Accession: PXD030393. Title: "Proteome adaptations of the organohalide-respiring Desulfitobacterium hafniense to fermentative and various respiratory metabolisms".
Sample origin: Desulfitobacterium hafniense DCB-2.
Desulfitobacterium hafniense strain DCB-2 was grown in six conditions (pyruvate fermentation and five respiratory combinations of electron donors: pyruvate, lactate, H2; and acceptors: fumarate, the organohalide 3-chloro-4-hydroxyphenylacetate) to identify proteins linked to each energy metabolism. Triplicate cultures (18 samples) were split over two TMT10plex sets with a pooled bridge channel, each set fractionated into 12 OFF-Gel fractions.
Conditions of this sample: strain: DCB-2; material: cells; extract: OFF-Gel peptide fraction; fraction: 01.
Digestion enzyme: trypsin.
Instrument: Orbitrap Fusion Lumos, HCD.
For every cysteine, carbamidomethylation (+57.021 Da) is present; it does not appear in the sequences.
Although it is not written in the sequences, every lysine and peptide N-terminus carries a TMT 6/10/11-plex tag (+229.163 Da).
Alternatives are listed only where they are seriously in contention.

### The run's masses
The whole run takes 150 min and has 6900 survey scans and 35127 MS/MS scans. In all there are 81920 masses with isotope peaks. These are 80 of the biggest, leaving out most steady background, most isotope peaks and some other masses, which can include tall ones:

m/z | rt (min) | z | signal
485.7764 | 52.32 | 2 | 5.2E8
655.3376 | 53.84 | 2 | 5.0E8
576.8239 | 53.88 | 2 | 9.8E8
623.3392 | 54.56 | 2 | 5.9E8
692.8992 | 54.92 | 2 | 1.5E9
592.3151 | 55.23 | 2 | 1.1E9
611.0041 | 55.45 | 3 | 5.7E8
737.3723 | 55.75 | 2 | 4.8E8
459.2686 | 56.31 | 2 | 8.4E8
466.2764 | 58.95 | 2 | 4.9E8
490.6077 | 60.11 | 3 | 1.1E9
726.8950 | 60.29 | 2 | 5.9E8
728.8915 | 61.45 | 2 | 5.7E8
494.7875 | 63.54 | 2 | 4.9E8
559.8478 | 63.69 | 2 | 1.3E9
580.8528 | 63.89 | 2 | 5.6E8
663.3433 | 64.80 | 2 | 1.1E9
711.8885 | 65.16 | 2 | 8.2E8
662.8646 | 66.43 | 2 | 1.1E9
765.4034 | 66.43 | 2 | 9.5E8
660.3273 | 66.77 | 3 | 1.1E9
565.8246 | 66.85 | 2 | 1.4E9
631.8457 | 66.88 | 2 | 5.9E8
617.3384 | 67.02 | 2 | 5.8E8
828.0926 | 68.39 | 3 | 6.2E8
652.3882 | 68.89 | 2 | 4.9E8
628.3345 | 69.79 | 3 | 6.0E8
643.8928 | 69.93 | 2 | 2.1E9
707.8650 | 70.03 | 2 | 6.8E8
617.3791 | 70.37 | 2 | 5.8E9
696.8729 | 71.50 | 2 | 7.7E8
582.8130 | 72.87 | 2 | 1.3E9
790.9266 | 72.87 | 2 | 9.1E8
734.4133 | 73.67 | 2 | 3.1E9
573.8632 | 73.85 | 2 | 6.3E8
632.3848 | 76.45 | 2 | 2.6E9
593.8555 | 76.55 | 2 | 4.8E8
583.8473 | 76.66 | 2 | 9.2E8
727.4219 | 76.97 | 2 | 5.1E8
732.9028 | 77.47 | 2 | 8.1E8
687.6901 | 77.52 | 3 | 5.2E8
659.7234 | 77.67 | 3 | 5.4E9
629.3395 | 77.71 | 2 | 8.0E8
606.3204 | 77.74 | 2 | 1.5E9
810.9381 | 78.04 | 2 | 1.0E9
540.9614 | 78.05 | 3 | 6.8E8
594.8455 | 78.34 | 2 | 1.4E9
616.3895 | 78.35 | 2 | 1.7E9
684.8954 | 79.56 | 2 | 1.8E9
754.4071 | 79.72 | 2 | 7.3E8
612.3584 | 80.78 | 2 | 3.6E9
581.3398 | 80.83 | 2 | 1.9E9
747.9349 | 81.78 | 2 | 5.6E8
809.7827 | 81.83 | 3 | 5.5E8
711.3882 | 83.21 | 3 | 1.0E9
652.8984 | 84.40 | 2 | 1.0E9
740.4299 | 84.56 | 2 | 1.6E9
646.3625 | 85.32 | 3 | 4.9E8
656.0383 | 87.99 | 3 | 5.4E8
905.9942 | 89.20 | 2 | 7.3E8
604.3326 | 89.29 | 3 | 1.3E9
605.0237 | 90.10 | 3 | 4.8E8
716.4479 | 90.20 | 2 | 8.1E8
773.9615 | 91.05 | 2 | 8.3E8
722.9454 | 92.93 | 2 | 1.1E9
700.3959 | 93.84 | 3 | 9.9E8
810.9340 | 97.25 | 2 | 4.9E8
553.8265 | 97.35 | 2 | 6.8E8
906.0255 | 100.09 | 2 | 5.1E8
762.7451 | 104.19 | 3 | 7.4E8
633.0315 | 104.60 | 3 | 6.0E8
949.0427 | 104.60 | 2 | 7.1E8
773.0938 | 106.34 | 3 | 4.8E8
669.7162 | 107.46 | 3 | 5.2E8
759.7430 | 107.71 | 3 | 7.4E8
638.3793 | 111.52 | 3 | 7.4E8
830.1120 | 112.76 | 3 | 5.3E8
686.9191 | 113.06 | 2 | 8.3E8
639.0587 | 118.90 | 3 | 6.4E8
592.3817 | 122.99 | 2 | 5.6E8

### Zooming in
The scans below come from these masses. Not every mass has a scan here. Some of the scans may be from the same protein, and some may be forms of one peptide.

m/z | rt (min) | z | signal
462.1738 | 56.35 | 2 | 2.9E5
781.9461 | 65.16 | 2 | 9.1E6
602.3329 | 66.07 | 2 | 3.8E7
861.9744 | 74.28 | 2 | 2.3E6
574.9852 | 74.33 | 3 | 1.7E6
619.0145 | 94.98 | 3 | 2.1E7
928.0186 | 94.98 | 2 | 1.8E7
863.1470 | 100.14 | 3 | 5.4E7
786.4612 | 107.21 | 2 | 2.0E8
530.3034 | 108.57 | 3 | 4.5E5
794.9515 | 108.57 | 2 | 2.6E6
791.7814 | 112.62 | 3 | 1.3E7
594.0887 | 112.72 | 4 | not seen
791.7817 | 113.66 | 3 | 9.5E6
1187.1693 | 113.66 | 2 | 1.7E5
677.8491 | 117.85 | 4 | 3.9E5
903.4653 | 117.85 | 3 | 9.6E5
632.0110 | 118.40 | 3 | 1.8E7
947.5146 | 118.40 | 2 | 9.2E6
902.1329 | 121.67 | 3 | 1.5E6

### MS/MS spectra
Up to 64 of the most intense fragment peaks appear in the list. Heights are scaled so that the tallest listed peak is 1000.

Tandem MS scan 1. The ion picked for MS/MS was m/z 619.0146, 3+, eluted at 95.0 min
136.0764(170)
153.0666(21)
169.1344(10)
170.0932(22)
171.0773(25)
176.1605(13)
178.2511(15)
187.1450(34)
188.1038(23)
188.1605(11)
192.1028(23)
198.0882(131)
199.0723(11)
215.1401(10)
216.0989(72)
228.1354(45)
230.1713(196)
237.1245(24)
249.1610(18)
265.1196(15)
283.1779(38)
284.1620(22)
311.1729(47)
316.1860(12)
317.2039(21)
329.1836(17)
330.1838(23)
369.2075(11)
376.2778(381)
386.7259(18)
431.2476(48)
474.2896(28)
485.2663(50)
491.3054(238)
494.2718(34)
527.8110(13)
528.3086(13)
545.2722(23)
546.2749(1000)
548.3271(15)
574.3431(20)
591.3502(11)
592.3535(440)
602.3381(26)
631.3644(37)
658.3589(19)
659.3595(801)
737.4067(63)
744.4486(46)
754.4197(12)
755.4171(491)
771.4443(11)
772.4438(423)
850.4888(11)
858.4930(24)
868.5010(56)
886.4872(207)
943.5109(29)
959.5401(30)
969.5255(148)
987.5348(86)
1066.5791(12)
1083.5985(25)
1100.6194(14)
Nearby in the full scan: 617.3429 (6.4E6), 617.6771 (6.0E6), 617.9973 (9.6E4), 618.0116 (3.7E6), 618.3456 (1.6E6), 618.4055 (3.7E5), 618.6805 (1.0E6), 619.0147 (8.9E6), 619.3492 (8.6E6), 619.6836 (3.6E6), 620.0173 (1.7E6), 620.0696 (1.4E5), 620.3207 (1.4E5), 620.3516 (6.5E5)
Proposed peptides:
1. SNDIINTLYTDK [near certain]
Source protein: Methyl-accepting chemotaxis sensory transducer (Dhaf_1610, B8FPD3)
Ions assigned:
imm(Y) 136.0764
int(TL-CO) 187.1450
int(NT-CO) 188.1038
int(NT-H2O) 198.0882
int(TL) 215.1401
int(NT) 216.0989
int(IN) 228.1354
cleaved tag 230.1713
int(YT-CO) 237.1245
int(YT) 265.1196
int(INT-H2O) 311.1729
b1 317.2039
int(INT) 329.1836
y4-H2O 2+ 369.2075
y1 376.2778
b2 431.2476
y2 491.3054
b3 546.2749
y3-H2O 574.3431
y3 592.3535
a4 631.3644
b4 659.3595
y4-H2O 737.4067
a5 744.4486
y4 755.4171
b5 772.4438
y5-H2O 850.4888
a6 858.4930
y5 868.5010
b6 886.4872
a7 959.5401
b7-H2O 969.5255
b7 987.5348
y7 1083.5985
b8 1100.6194

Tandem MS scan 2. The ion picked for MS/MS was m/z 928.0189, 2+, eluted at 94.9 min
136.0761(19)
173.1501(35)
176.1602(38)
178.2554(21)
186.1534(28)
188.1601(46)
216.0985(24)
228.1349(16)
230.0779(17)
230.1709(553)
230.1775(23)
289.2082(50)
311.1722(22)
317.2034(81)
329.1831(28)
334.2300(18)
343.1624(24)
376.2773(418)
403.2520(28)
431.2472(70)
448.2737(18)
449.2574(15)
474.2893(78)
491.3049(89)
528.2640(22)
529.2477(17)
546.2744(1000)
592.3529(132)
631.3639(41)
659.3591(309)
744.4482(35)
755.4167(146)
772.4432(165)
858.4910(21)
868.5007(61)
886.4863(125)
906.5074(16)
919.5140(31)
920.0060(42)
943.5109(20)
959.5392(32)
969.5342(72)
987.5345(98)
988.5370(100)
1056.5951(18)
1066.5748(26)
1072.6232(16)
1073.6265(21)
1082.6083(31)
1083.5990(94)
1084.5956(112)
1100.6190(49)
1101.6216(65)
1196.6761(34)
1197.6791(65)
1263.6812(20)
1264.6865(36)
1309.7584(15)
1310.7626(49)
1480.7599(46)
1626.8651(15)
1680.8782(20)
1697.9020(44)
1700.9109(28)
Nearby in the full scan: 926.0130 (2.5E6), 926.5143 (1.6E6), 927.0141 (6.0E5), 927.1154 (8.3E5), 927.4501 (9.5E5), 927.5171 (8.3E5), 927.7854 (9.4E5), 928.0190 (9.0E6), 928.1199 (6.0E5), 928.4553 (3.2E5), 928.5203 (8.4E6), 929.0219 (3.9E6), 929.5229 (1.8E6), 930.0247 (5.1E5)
Same neutral mass as scan 1, at another charge and at about the same time. Shared peaks include scan 1's b7, b8, y1, y2, y3, y4, y5 and y7.
Proposed peptides:
1. SNDIINTLYTDK [near certain]
Source protein: Methyl-accepting chemotaxis sensory transducer (Dhaf_1610, B8FPD3)
Ions assigned:
imm(Y) 136.0761
int(NT) 216.0985
int(IN) 228.1349
int(ND) 230.0779
cleaved tag 230.1709
a1 289.2082
int(INT-H2O) 311.1722
b1 317.2034
int(INT) 329.1831
int(NDI) 343.1624
y1 376.2773
a2 403.2520
b2 431.2472
y2 491.3049
b3-H2O 528.2640
b3-NH3 529.2477
b3 546.2744
y3 592.3529
a4 631.3639
b4 659.3591
a5 744.4482
y4 755.4167
b5 772.4432
a6 858.4910
y5 868.5007
b6 886.4863
a7 959.5392
b7 987.5345
b7 isotope 988.5370
y7-NH3 1066.5748
a8 1072.6232
b8-H2O 1082.6083
y7 1083.5990
y7 isotope 1084.5956
b8 1100.6190
b8 isotope 1101.6216
y8 1196.6761
b9 1263.6812
y9 1309.7584

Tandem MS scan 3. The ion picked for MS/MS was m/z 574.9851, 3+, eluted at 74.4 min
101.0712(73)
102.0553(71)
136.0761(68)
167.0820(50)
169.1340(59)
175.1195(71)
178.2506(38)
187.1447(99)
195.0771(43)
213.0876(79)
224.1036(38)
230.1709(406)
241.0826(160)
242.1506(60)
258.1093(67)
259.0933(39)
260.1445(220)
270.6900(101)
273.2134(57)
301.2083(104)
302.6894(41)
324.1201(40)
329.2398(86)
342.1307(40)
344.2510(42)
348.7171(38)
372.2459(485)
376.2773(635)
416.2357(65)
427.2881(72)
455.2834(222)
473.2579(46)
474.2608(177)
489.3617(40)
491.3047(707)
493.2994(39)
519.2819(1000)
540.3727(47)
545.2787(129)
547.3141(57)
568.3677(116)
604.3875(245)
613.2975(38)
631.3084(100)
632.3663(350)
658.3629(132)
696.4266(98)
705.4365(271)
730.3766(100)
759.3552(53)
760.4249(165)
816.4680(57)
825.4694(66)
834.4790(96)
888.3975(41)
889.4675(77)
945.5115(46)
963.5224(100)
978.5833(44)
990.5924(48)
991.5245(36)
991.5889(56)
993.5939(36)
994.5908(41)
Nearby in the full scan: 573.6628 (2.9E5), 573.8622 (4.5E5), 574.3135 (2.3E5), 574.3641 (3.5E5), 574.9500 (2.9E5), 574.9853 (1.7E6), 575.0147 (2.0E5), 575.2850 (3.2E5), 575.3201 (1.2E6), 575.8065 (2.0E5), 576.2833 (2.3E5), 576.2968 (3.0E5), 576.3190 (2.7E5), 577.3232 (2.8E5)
Proposed peptides:
1. AAM[+15.9949]IQEETLDK [near certain]
Source protein: Colicin V production protein (Dhaf_4939, B8G0J7)
Ions assigned:
imm(Q) 101.0712
imm(E) 102.0553
cleaved tag 230.1709
int(EE-H2O) 241.0826
int(IQ) 242.1506
int(QE) 258.1093
int(EE) 259.0933
a1 273.2134
b1 301.2083
a2 344.2510
b2 372.2459
y1 376.2773
b3-CH4SO 455.2834
y6-H2O 2+ 473.2579
y2 491.3047
b3 519.2819
b4-CH4SO 568.3677
y3 604.3875
b4 632.3663
b5-CH4SO 696.4266
y4 705.4365
b5 760.4249
y5-H2O 816.4680
b6-CH4SO 825.4694
y5 834.4790
b6 889.4675
y6-H2O 945.5115
y6 963.5224

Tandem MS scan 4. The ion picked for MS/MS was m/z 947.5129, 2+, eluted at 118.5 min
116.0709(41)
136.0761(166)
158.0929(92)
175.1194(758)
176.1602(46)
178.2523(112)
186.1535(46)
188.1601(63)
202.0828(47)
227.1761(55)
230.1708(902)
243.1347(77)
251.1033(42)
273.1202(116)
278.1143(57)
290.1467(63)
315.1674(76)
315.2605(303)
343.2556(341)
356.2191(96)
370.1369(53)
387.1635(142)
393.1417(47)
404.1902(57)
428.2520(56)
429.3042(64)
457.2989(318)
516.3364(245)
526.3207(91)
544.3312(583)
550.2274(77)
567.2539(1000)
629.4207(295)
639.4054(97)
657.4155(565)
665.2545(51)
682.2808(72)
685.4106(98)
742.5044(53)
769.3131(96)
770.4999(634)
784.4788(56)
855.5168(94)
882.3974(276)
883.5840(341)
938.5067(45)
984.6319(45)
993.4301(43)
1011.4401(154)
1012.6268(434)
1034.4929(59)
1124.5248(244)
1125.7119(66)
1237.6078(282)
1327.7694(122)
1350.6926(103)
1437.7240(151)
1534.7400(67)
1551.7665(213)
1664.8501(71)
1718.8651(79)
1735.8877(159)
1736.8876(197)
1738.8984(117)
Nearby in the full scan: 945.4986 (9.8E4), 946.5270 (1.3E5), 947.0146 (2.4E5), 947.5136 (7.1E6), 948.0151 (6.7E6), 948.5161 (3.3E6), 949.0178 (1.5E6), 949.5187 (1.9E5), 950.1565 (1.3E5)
Proposed peptides:
1. LNSILLEISDYNDR [near certain]
Source protein: Methyl-accepting chemotaxis sensory transducer (Dhaf_1610, B8FPD3)
Ions assigned:
imm(Y) 136.0761
y1-NH3 158.0929
y1 175.1194
int(NS) 202.0828
int(IL) 227.1761
cleaved tag 230.1708
int(LE) 243.1347
y2-NH3 273.1202
int(YN) 278.1143
y2 290.1467
int(NSI) 315.1674
a1 315.2605
b1 343.2556
int(LLE) 356.2191
y3-NH3 387.1635
int(DYN) 393.1417
y3 404.1902
int(NSIL) 428.2520
a2 429.3042
b2 457.2989
a3 516.3364
b3-H2O 526.3207
b3 544.3312
y4-NH3 550.2274
y4 567.2539
a4 629.4207
b4-H2O 639.4054
b4 657.4155
y5-NH3 665.2545
y5 682.2808
a5 742.5044
y6 769.3131
b5 770.4999
y7 882.3974
b6 883.5840
prec-H2O 2+ 938.5067
a7 984.6319
y8-H2O 993.4301
y8 1011.4401
b7 1012.6268
y9 1124.5248
b8 1125.7119
y10 1237.6078
b10 1327.7694
y11 1350.6926
y12 1437.7240
y13-NH3 1534.7400
y13 1551.7665

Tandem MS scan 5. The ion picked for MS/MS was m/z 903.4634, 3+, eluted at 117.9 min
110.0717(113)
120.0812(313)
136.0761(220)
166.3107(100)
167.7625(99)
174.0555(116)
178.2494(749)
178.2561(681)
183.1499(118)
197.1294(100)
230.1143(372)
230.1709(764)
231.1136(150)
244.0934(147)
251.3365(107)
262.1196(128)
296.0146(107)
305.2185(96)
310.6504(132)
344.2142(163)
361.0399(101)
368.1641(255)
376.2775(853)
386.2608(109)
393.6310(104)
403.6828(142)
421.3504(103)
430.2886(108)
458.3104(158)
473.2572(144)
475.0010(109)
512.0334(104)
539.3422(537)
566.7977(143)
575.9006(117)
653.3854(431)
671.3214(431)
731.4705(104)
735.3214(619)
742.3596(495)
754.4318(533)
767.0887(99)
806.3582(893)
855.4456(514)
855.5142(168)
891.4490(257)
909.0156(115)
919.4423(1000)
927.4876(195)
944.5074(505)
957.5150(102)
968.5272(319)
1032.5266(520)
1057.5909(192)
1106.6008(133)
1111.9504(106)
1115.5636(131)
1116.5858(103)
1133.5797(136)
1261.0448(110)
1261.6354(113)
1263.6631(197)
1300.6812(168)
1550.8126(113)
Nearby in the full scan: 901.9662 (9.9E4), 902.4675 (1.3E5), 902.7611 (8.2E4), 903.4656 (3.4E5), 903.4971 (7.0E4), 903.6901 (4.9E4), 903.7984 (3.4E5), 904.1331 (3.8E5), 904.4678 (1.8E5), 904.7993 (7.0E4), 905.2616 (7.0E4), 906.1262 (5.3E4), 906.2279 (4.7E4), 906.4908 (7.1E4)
Proposed peptides:
1. NEM[+15.9949]DALITQFNEIW[+3.9949]TNYK [very likely]
Source protein: Methyl-accepting chemotaxis sensory transducer (Dhaf_1610, B8FPD3)
Ions assigned:
imm(F) 120.0812
imm(Y) 136.0761
int(TQ) 230.1143
cleaved tag 230.1709
int(NE) 244.0934
int(FN) 262.1196
b1 344.2142
y1 376.2775
b2 473.2572
y2 539.3422
y3 653.3854
b4-CH4SO 671.3214
b4 735.3214
b5-CH4SO 742.3596
y4 754.4318
b5 806.3582
b6-CH4SO 855.4456
a6 891.4490
b6 919.4423
y5-NH3 927.4876
y5 944.5074
b7-CH4SO 968.5272
b7 1032.5266
y6 1057.5909
b8-H2O 1115.5636
b8 1133.5797
b9 1261.6354
y8 1300.6812

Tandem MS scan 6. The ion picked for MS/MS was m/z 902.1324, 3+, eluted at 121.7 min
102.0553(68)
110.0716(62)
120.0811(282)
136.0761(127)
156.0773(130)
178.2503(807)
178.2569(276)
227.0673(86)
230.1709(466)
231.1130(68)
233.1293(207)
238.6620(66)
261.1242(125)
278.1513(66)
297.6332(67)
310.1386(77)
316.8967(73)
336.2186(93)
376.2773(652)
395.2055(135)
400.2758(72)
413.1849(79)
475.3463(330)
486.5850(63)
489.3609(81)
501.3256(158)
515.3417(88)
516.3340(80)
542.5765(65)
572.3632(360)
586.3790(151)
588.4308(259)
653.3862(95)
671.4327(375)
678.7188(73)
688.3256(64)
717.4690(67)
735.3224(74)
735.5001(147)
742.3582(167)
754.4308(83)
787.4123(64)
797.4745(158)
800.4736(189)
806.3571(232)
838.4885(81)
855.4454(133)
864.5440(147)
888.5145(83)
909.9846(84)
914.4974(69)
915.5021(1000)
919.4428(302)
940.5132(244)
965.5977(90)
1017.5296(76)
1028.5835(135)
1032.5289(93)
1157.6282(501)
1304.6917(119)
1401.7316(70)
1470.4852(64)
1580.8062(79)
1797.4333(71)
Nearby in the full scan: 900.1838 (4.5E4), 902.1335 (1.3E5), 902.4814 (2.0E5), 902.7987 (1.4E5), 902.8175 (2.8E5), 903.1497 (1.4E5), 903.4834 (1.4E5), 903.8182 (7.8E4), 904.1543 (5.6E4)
Relative to scan 5, this peptide measures about 3.99 Da lighter. The peaks in common include that scan's b4, b5, b6, b7, y1, y3 and y4. Shifted by that mass: scan 5's y5 to 940.5132.
Proposed peptides:
1. NEM[+15.9949]DALITQFNEIWTNYK [very likely]
Source protein: Methyl-accepting chemotaxis sensory transducer (Dhaf_1610, B8FPD3)
Ions assigned:
imm(E) 102.0553
imm(F) 120.0811
imm(Y) 136.0761
cleaved tag 230.1709
y1 376.2773
y3 653.3862
b4 735.3224
b5-CH4SO 742.3582
y4 754.4308
b5 806.3571
b6-CH4SO 855.4454
b6 919.4428
y5 940.5132
b7 1032.5289

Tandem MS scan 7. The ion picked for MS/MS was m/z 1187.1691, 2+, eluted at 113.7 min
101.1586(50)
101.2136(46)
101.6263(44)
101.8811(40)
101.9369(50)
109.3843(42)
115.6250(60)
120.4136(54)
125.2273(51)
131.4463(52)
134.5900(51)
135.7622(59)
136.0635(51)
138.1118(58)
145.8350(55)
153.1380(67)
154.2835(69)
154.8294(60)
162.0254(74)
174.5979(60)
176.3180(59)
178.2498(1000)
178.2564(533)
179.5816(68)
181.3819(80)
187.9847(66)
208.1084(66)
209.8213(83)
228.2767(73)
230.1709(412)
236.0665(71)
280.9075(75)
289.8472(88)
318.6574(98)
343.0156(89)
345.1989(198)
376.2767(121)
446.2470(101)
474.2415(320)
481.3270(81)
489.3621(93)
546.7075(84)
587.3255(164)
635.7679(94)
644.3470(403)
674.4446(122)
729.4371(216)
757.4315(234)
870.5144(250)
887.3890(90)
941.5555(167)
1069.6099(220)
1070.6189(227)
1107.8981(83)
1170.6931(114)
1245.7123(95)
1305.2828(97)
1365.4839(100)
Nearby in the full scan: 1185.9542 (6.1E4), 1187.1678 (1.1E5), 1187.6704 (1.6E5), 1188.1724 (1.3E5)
Proposed peptides:
1. DEIGILAQAVNQM[+15.9949]AANLK [near certain]
Source protein: Methyl-accepting chemotaxis sensory transducer (Dhaf_1610, B8FPD3)
Ions assigned:
cleaved tag 230.1709
b1 345.1989
y1 376.2767
a2 446.2470
b2 474.2415
y2 489.3621
b3 587.3255
b4 644.3470
y4 674.4446
a5 729.4371
b5 757.4315
b6 870.5144
b7 941.5555
b8 1069.6099
y8-CH4SO 1070.6189

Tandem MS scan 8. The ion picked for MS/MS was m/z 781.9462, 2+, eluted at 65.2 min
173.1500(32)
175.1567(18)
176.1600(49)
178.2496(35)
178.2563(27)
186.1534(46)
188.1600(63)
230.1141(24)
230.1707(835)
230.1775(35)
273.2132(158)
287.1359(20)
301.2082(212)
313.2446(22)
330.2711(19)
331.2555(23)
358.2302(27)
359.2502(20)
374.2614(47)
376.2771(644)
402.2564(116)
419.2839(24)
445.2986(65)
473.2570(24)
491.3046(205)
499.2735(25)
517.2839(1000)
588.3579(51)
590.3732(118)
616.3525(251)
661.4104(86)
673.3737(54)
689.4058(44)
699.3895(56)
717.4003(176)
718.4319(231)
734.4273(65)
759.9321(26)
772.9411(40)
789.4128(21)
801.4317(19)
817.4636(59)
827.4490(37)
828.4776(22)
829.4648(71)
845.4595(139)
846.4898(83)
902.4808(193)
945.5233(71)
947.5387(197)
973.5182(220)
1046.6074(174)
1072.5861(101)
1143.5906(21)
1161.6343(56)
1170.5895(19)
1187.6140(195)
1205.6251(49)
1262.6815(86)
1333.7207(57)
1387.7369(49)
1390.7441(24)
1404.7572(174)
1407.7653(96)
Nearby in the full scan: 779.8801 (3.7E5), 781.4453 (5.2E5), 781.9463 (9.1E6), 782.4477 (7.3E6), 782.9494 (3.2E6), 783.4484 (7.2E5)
Proposed peptides:
1. ATDVTQGAVDK [near certain]
Source protein: Methyl-accepting chemotaxis sensory transducer (Dhaf_1610, B8FPD3)
Ions assigned:
int(TQ) 230.1141
cleaved tag 230.1707
a1 273.2132
int(TQG) 287.1359
b1 301.2082
y1-NH3 359.2502
a2 374.2614
y1 376.2771
b2 402.2564
y2 491.3046
b3-H2O 499.2735
b3 517.2839
a4 588.3579
y3 590.3732
b4 616.3525
y4 661.4104
a5 689.4058
b5-H2O 699.3895
b5 717.4003
y5 718.4319
prec-H2O 2+ 772.9411
a6 817.4636
b6-H2O 827.4490
y6-H2O 828.4776
y6-NH3 829.4648
b6 845.4595
y6 846.4898
b7 902.4808
a8 945.5233
y7 947.5387
b8 973.5182
y8 1046.6074
b9 1072.5861
y9 1161.6343
b10-NH3 1170.5895
b10 1187.6140
y10 1262.6815

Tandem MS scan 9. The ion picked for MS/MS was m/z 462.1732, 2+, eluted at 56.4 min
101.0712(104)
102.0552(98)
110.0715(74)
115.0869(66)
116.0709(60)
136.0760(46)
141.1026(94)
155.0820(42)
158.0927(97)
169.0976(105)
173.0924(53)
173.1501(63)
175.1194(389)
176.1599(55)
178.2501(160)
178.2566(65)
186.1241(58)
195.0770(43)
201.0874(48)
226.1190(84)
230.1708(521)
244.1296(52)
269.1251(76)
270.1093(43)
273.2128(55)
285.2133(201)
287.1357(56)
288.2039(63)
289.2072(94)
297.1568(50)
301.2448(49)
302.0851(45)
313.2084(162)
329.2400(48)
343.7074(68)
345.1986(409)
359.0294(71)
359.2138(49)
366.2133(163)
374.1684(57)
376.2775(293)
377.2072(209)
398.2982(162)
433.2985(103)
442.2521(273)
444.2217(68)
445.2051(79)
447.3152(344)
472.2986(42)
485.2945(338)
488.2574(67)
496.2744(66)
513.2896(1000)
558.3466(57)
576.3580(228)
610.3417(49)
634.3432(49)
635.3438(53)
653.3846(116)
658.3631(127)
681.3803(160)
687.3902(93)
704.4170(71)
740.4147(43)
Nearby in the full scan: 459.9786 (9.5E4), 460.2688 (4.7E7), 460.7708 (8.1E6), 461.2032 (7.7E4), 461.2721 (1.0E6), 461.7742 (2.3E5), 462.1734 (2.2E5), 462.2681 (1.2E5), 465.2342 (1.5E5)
Proposed peptides: unknown

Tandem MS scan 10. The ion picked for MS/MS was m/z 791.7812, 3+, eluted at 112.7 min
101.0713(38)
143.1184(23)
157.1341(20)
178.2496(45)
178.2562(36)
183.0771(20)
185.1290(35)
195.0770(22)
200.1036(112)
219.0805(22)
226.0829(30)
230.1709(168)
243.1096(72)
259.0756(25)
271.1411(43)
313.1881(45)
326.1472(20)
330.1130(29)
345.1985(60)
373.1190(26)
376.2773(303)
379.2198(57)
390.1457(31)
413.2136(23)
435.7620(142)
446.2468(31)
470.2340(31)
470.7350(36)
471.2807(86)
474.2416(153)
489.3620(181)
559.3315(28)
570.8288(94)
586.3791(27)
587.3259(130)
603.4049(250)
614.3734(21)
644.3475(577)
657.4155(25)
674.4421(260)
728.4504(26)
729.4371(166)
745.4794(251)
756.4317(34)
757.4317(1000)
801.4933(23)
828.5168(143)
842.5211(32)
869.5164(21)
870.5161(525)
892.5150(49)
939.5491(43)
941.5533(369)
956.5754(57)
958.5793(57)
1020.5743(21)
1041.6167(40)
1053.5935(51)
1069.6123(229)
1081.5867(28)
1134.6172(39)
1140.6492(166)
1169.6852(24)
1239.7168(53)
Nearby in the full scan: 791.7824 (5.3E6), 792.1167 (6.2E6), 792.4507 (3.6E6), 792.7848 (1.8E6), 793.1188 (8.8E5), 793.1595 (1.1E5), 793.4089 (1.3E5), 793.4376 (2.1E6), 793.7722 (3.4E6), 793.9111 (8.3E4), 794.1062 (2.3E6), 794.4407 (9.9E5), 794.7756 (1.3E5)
The same neutral mass as scan 7, at another charge. Shared peaks include that scan's b4, b5, b6, b7, b8, y1, y2 and y4.
Proposed peptides:
1. DEIGILAQAVNQM[+15.9949]AANLK [near certain]
Source protein: Methyl-accepting chemotaxis sensory transducer (Dhaf_1610, B8FPD3)
Ions assigned:
imm(Q) 101.0713
int(LA-CO) 157.1341
int(LA) 185.1290
int(AQ) 200.1036
int(M[+15.9949]A) 219.0805
cleaved tag 230.1709
int(NQ) 243.1096
int(AQA) 271.1411
int(LAQ) 313.1881
b1 345.1985
y1 376.2773
int(NQM[+15.9949]) 390.1457
int(QAVN) 413.2136
a2 446.2468
b2 474.2416
y2 489.3620
a3 559.3315
y3-NH3 586.3791
b3 587.3259
y3 603.4049
b4 644.3475
y4-NH3 657.4155
y4 674.4421
y5-NH3 728.4504
a5 729.4371
y5 745.4794
b5 757.4317
y6-CH4SO 828.5168
a6 842.5211
b6 870.5161
y6 892.5150
b7 941.5533
y7-CH4SO 956.5754
y7 1020.5743
a8 1041.6167
b8 1069.6123
y8 1134.6172
b9 1140.6492
y9-CH4SO 1169.6852
b10 1239.7168

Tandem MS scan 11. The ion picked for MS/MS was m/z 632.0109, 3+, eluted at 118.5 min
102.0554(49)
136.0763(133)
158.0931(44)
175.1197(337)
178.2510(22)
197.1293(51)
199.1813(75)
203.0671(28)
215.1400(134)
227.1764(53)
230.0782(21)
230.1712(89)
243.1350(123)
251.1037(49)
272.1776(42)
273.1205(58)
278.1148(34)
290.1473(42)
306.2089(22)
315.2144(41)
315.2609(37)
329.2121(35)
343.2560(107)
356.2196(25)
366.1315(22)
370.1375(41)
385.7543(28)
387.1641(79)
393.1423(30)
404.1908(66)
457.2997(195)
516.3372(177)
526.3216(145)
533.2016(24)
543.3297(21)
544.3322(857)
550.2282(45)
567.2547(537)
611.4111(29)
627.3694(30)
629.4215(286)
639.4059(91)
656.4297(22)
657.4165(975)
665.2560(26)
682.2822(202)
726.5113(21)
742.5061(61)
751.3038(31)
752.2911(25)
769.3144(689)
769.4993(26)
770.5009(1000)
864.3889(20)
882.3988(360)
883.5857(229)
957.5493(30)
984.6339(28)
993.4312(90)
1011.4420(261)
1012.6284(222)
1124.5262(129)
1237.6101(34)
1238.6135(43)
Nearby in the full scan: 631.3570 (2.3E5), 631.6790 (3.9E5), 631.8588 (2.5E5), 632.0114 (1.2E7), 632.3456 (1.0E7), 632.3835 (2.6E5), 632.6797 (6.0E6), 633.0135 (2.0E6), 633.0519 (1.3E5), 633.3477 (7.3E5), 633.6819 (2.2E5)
Same neutral mass as scan 4, in a different charge state and at about the same time. Recurring here: that scan's y3, y4, y5, y6, y7, y8, y9 and y10.
Proposed peptides:
1. LNSILLEISDYNDR [near certain]
Source protein: Methyl-accepting chemotaxis sensory transducer (Dhaf_1610, B8FPD3)
Ions assigned:
imm(E) 102.0554
imm(Y) 136.0763
y1-NH3 158.0931
y1 175.1197
int(IL-CO) 199.1813
int(SD) 203.0671
int(LE-CO) 215.1400
int(IL) 227.1764
int(ND) 230.0782
cleaved tag 230.1712
int(LE) 243.1350
y2-NH3 273.1205
int(YN) 278.1148
y2 290.1473
a1 315.2609
b1 343.2560
int(LLE) 356.2196
int(SDY) 366.1315
y3-NH3 387.1641
int(DYN) 393.1423
y3 404.1908
b2 457.2997
a3 516.3372
b3-H2O 526.3216
b3 544.3322
y4-NH3 550.2282
y4 567.2547
a4 629.4215
b4-H2O 639.4059
b4 657.4165
y5-NH3 665.2560
y5 682.2822
a5 742.5061
y6-H2O 751.3038
y6-NH3 752.2911
y6 769.3144
b5 770.5009
y7-H2O 864.3889
y7 882.3988
b6 883.5857
a7 984.6339
y8-H2O 993.4312
y8 1011.4420
b7 1012.6284
y9 1124.5262
y10 1237.6101
y10 isotope 1238.6135

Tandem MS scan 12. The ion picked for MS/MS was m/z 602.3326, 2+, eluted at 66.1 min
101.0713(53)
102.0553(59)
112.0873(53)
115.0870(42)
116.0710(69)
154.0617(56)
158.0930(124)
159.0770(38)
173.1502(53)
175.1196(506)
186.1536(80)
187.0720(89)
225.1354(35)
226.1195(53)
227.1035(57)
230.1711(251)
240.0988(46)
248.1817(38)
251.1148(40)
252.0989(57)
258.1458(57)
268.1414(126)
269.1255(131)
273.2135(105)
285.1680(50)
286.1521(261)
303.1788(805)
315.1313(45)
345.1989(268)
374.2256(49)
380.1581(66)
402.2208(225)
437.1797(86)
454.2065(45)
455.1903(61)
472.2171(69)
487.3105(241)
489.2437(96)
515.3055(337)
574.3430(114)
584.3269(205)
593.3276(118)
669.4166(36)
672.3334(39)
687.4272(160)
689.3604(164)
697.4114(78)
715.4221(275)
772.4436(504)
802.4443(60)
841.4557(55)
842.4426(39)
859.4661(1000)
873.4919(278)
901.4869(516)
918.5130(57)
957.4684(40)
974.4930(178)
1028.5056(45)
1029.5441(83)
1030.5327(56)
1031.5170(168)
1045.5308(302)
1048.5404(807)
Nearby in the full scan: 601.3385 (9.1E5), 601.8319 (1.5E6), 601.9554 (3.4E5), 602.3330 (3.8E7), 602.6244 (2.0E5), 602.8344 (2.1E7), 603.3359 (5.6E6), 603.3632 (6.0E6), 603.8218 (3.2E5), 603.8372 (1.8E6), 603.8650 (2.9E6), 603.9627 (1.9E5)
Proposed peptides:
1. DGLSLGEQR [near certain]
Source protein: Extracellular solute-binding protein family 5 (Dhaf_1271, B8G1B3)
Ions assigned:
imm(Q) 101.0713
imm(E) 102.0553
imm(R-NH3) 112.0873
y1-NH3 158.0930
int(GE-CO) 159.0770
y1 175.1196
int(GE) 187.0720
cleaved tag 230.1711
int(GLS) 258.1458
y2-H2O 285.1680
y2-NH3 286.1521
y2 303.1788
int(GEQ) 315.1313
b1 345.1989
a2 374.2256
b2 402.2208
y4-NH3 472.2171
a3 487.3105
y4 489.2437
b3 515.3055
b4-H2O 584.3269
prec-H2O 2+ 593.3276
y6-NH3 672.3334
a5 687.4272
y6 689.3604
b5-H2O 697.4114
b5 715.4221
b6 772.4436
y7 802.4443
y8-H2O 841.4557
y8-NH3 842.4426
y8 859.4661
a7 873.4919
b7 901.4869
b8 1029.5441

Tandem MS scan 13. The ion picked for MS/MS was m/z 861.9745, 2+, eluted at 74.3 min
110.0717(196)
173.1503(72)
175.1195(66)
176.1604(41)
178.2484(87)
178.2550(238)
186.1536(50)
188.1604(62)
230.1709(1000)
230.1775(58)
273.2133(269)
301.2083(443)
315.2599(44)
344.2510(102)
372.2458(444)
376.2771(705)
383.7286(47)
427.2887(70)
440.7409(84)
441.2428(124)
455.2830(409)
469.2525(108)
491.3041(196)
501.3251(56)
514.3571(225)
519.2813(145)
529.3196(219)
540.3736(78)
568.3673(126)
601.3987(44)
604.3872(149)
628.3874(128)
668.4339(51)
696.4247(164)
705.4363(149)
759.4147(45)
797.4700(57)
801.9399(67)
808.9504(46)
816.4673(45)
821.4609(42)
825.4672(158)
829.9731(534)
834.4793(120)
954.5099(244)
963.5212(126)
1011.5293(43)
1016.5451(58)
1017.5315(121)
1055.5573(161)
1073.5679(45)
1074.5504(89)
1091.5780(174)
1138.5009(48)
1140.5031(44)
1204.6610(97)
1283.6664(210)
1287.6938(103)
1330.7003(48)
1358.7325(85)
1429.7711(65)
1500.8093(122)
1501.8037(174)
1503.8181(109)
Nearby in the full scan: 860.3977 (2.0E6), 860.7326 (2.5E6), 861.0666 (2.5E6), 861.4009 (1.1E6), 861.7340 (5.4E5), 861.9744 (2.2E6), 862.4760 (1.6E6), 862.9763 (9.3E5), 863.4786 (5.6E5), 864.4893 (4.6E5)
Same neutral mass as scan 3, at another charge and at about the same time. Shared peaks include scan 3's b2, b3, y1, y2, y3, y4, y5 and y6.
Proposed peptides:
1. AAM[+15.9949]IQEETLDK [near certain]
Source protein: Colicin V production protein (Dhaf_4939, B8G0J7)
Ions assigned:
cleaved tag 230.1709
a1 273.2133
b1 301.2083
a2 344.2510
b2 372.2458
y1 376.2771
b3-CH4SO 455.2830
y2 491.3041
b3 519.2813
b4-CH4SO 568.3673
y3 604.3872
b5-CH4SO 696.4247
y4 705.4363
y5-H2O 816.4673
b6-CH4SO 825.4672
prec-CH4SO 2+ 829.9731
y5 834.4793
b7-CH4SO 954.5099
y6 963.5212
b8-CH4SO 1055.5573
y7-H2O 1073.5679
y7-NH3 1074.5504
y7 1091.5780
y8 1204.6610
b10-CH4SO 1283.6664
y10-CH4SO 1358.7325

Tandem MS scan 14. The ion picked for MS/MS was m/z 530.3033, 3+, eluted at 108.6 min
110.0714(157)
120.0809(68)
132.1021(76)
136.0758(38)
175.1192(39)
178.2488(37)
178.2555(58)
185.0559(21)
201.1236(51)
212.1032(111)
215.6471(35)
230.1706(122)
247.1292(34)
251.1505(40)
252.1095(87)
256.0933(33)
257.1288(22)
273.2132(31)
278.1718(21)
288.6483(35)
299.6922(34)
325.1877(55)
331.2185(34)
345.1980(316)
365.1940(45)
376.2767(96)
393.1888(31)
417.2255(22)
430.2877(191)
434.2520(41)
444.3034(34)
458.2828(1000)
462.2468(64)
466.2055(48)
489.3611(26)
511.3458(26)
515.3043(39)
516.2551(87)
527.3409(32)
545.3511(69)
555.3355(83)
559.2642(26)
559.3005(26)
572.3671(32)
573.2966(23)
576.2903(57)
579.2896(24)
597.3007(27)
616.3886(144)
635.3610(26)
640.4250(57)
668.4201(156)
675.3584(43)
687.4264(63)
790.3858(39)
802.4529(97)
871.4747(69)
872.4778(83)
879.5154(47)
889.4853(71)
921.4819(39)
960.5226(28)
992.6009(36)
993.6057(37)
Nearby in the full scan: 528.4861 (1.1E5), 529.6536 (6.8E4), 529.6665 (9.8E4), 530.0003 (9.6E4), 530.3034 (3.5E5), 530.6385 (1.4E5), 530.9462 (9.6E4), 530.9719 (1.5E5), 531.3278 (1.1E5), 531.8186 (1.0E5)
Proposed peptides:
1. DIPLPNLHNVDL [near certain]
Source protein: Colicin V production protein (Dhaf_4939, B8G0J7)
Ions assigned:
imm(H) 110.0714
y1 132.1021
int(PN) 212.1032
cleaved tag 230.1706
y2 247.1292
int(LH) 251.1505
int(HN) 252.1095
int(LPN) 325.1877
b1 345.1980
int(NLH) 365.1940
a2 430.2877
b2 458.2828
int(PNLH) 462.2468
int(HNVD) 466.2055
a3 527.3409
b3 555.3355
int(PNLHN) 576.2903
y5-H2O 579.2896
y5 597.3007
a4 640.4250
b4 668.4201
int(PNLHNV) 675.3584
b6 879.5154
y8 921.4819
b7 992.6009
b7 isotope 993.6057

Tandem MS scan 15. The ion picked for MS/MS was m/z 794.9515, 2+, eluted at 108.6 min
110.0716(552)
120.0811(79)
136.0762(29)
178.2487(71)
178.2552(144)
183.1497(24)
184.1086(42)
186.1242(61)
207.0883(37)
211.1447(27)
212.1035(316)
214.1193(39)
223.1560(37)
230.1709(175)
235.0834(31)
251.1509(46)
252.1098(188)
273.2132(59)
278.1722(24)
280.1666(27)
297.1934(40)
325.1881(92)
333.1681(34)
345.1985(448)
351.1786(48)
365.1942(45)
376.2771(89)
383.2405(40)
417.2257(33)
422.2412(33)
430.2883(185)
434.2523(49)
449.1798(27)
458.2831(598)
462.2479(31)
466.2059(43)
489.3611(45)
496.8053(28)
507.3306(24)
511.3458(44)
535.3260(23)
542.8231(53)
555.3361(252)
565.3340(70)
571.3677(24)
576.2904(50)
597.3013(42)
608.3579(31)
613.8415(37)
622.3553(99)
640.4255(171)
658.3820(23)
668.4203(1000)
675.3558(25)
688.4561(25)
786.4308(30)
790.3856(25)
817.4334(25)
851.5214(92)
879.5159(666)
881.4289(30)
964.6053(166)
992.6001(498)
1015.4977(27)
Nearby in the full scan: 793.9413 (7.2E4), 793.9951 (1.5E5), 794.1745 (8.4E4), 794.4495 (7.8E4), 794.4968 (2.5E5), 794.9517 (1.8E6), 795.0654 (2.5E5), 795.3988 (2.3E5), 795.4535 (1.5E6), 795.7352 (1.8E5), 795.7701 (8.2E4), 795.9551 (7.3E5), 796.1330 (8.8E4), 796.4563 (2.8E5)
The same neutral mass as scan 14, in a different charge state and at about the same time. The peaks in common include that scan's b1, b2, b3, b4, b6, b7 and y5.
Proposed peptides:
1. DIPLPNLHNVDL [near certain]
Source protein: Colicin V production protein (Dhaf_4939, B8G0J7)
Ions assigned:
imm(H) 110.0716
int(IP-CO) 183.1497
int(PN-CO) 184.1086
int(NV-CO) 186.1242
int(IP) 211.1447
int(PN) 212.1035
int(NV) 214.1193
int(LH-CO) 223.1560
cleaved tag 230.1709
int(LH) 251.1509
int(HN) 252.1098
int(LPN) 325.1881
b1 345.1985
int(HNV) 351.1786
int(NLH) 365.1942
int(PLPN) 422.2412
a2 430.2883
b2 458.2831
int(PNLH) 462.2479
int(HNVD) 466.2059
int(PLPNL) 535.3260
b3 555.3361
b8 2+ 565.3340
int(PNLHN) 576.2904
y5 597.3013
b9-NH3 2+ 613.8415
b9 2+ 622.3553
a4 640.4255
b4 668.4203
int(PNLHNV) 675.3558
prec-NH3 2+ 786.4308
a6 851.5214
b6 879.5159
a7 964.6053
b7 992.6001

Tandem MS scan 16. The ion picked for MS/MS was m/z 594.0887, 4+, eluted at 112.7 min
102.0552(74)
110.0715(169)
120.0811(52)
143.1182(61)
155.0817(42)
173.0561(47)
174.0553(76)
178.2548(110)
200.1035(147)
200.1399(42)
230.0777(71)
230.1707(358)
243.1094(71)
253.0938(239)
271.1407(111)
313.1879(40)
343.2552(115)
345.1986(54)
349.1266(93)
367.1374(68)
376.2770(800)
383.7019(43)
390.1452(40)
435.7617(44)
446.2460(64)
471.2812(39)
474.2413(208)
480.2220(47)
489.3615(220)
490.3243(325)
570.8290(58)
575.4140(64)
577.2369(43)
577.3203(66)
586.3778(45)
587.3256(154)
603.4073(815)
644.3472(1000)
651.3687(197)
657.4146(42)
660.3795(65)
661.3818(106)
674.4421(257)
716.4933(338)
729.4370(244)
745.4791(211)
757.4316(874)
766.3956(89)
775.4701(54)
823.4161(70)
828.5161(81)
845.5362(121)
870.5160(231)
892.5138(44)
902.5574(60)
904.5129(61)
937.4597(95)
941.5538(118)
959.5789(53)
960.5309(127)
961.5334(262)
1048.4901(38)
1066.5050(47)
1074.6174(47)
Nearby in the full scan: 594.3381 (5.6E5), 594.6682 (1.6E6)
Same neutral mass as scan 7, in a different charge state. Shared peaks include that scan's b3, b4, b5, b6, b7, y1, y2 and y4.
Proposed peptides:
1. DEIGILAQAVNQM[+15.9949]AANLK [near certain]
Source protein: Methyl-accepting chemotaxis sensory transducer (Dhaf_1610, B8FPD3)
Ions assigned:
imm(E) 102.0552
int(AQ) 200.1035
cleaved tag 230.1707
int(NQ) 243.1094
int(AQA) 271.1407
int(LAQ) 313.1879
b1 345.1986
y1 376.2770
int(NQM[+15.9949]) 390.1452
a2 446.2460
b2 474.2413
y2 489.3615
y3-NH3 586.3778
b3 587.3256
y3 603.4073
b4 644.3472
y4-NH3 657.4146
y4 674.4421
a5 729.4370
y5 745.4791
b5 757.4316
y6-CH4SO 828.5161
b6 870.5160
y6 892.5138
b7 941.5538

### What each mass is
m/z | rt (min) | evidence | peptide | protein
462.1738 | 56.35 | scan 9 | unknown | -
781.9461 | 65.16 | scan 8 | ATDVTQGAVDK | Methyl-accepting chemotaxis sensory transducer (B8FPD3)
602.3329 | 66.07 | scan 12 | DGLSLGEQR | Extracellular solute-binding protein family 5 (B8G1B3)
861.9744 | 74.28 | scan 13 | AAM[+15.9949]IQEETLDK | Colicin V production protein (B8G0J7)
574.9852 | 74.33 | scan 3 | AAM[+15.9949]IQEETLDK | Colicin V production protein (B8G0J7)
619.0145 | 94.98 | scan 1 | SNDIINTLYTDK | Methyl-accepting chemotaxis sensory transducer (B8FPD3)
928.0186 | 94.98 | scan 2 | SNDIINTLYTDK | Methyl-accepting chemotaxis sensory transducer (B8FPD3)
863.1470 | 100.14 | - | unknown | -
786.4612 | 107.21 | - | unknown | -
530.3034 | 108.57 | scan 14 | DIPLPNLHNVDL | Colicin V production protein (B8G0J7)
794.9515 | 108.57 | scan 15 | DIPLPNLHNVDL | Colicin V production protein (B8G0J7)
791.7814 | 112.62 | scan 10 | DEIGILAQAVNQM[+15.9949]AANLK | Methyl-accepting chemotaxis sensory transducer (B8FPD3)
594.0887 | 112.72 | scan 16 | DEIGILAQAVNQM[+15.9949]AANLK | Methyl-accepting chemotaxis sensory transducer (B8FPD3)
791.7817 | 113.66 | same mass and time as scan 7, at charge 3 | DEIGILAQAVNQM[+15.9949]AANLK | Methyl-accepting chemotaxis sensory transducer (B8FPD3)
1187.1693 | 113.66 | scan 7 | DEIGILAQAVNQM[+15.9949]AANLK | Methyl-accepting chemotaxis sensory transducer (B8FPD3)
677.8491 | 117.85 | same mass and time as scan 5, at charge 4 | NEM[+15.9949]DALITQFNEIW[+3.9949]TNYK | Methyl-accepting chemotaxis sensory transducer (B8FPD3)
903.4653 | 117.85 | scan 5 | NEM[+15.9949]DALITQFNEIW[+3.9949]TNYK | Methyl-accepting chemotaxis sensory transducer (B8FPD3)
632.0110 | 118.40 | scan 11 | LNSILLEISDYNDR | Methyl-accepting chemotaxis sensory transducer (B8FPD3)
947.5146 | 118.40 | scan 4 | LNSILLEISDYNDR | Methyl-accepting chemotaxis sensory transducer (B8FPD3)
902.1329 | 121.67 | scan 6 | NEM[+15.9949]DALITQFNEIWTNYK | Methyl-accepting chemotaxis sensory transducer (B8FPD3)

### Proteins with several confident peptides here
- Scans 1, 2, 4, 5, 6, 7, 8, 10, 11 and 16: 5 peptides of Methyl-accepting chemotaxis sensory transducer (Dhaf_1610, B8FPD3). These scans cover residues 38-49, 88-105, 161-174, 246-263 and 370-380 of its 572 residues.
- Scans 3, 13, 14 and 15: 2 peptides of Colicin V production protein (Dhaf_4939, B8G0J7). These scans cover residues 78-88 and 252-263 of its 263 residues.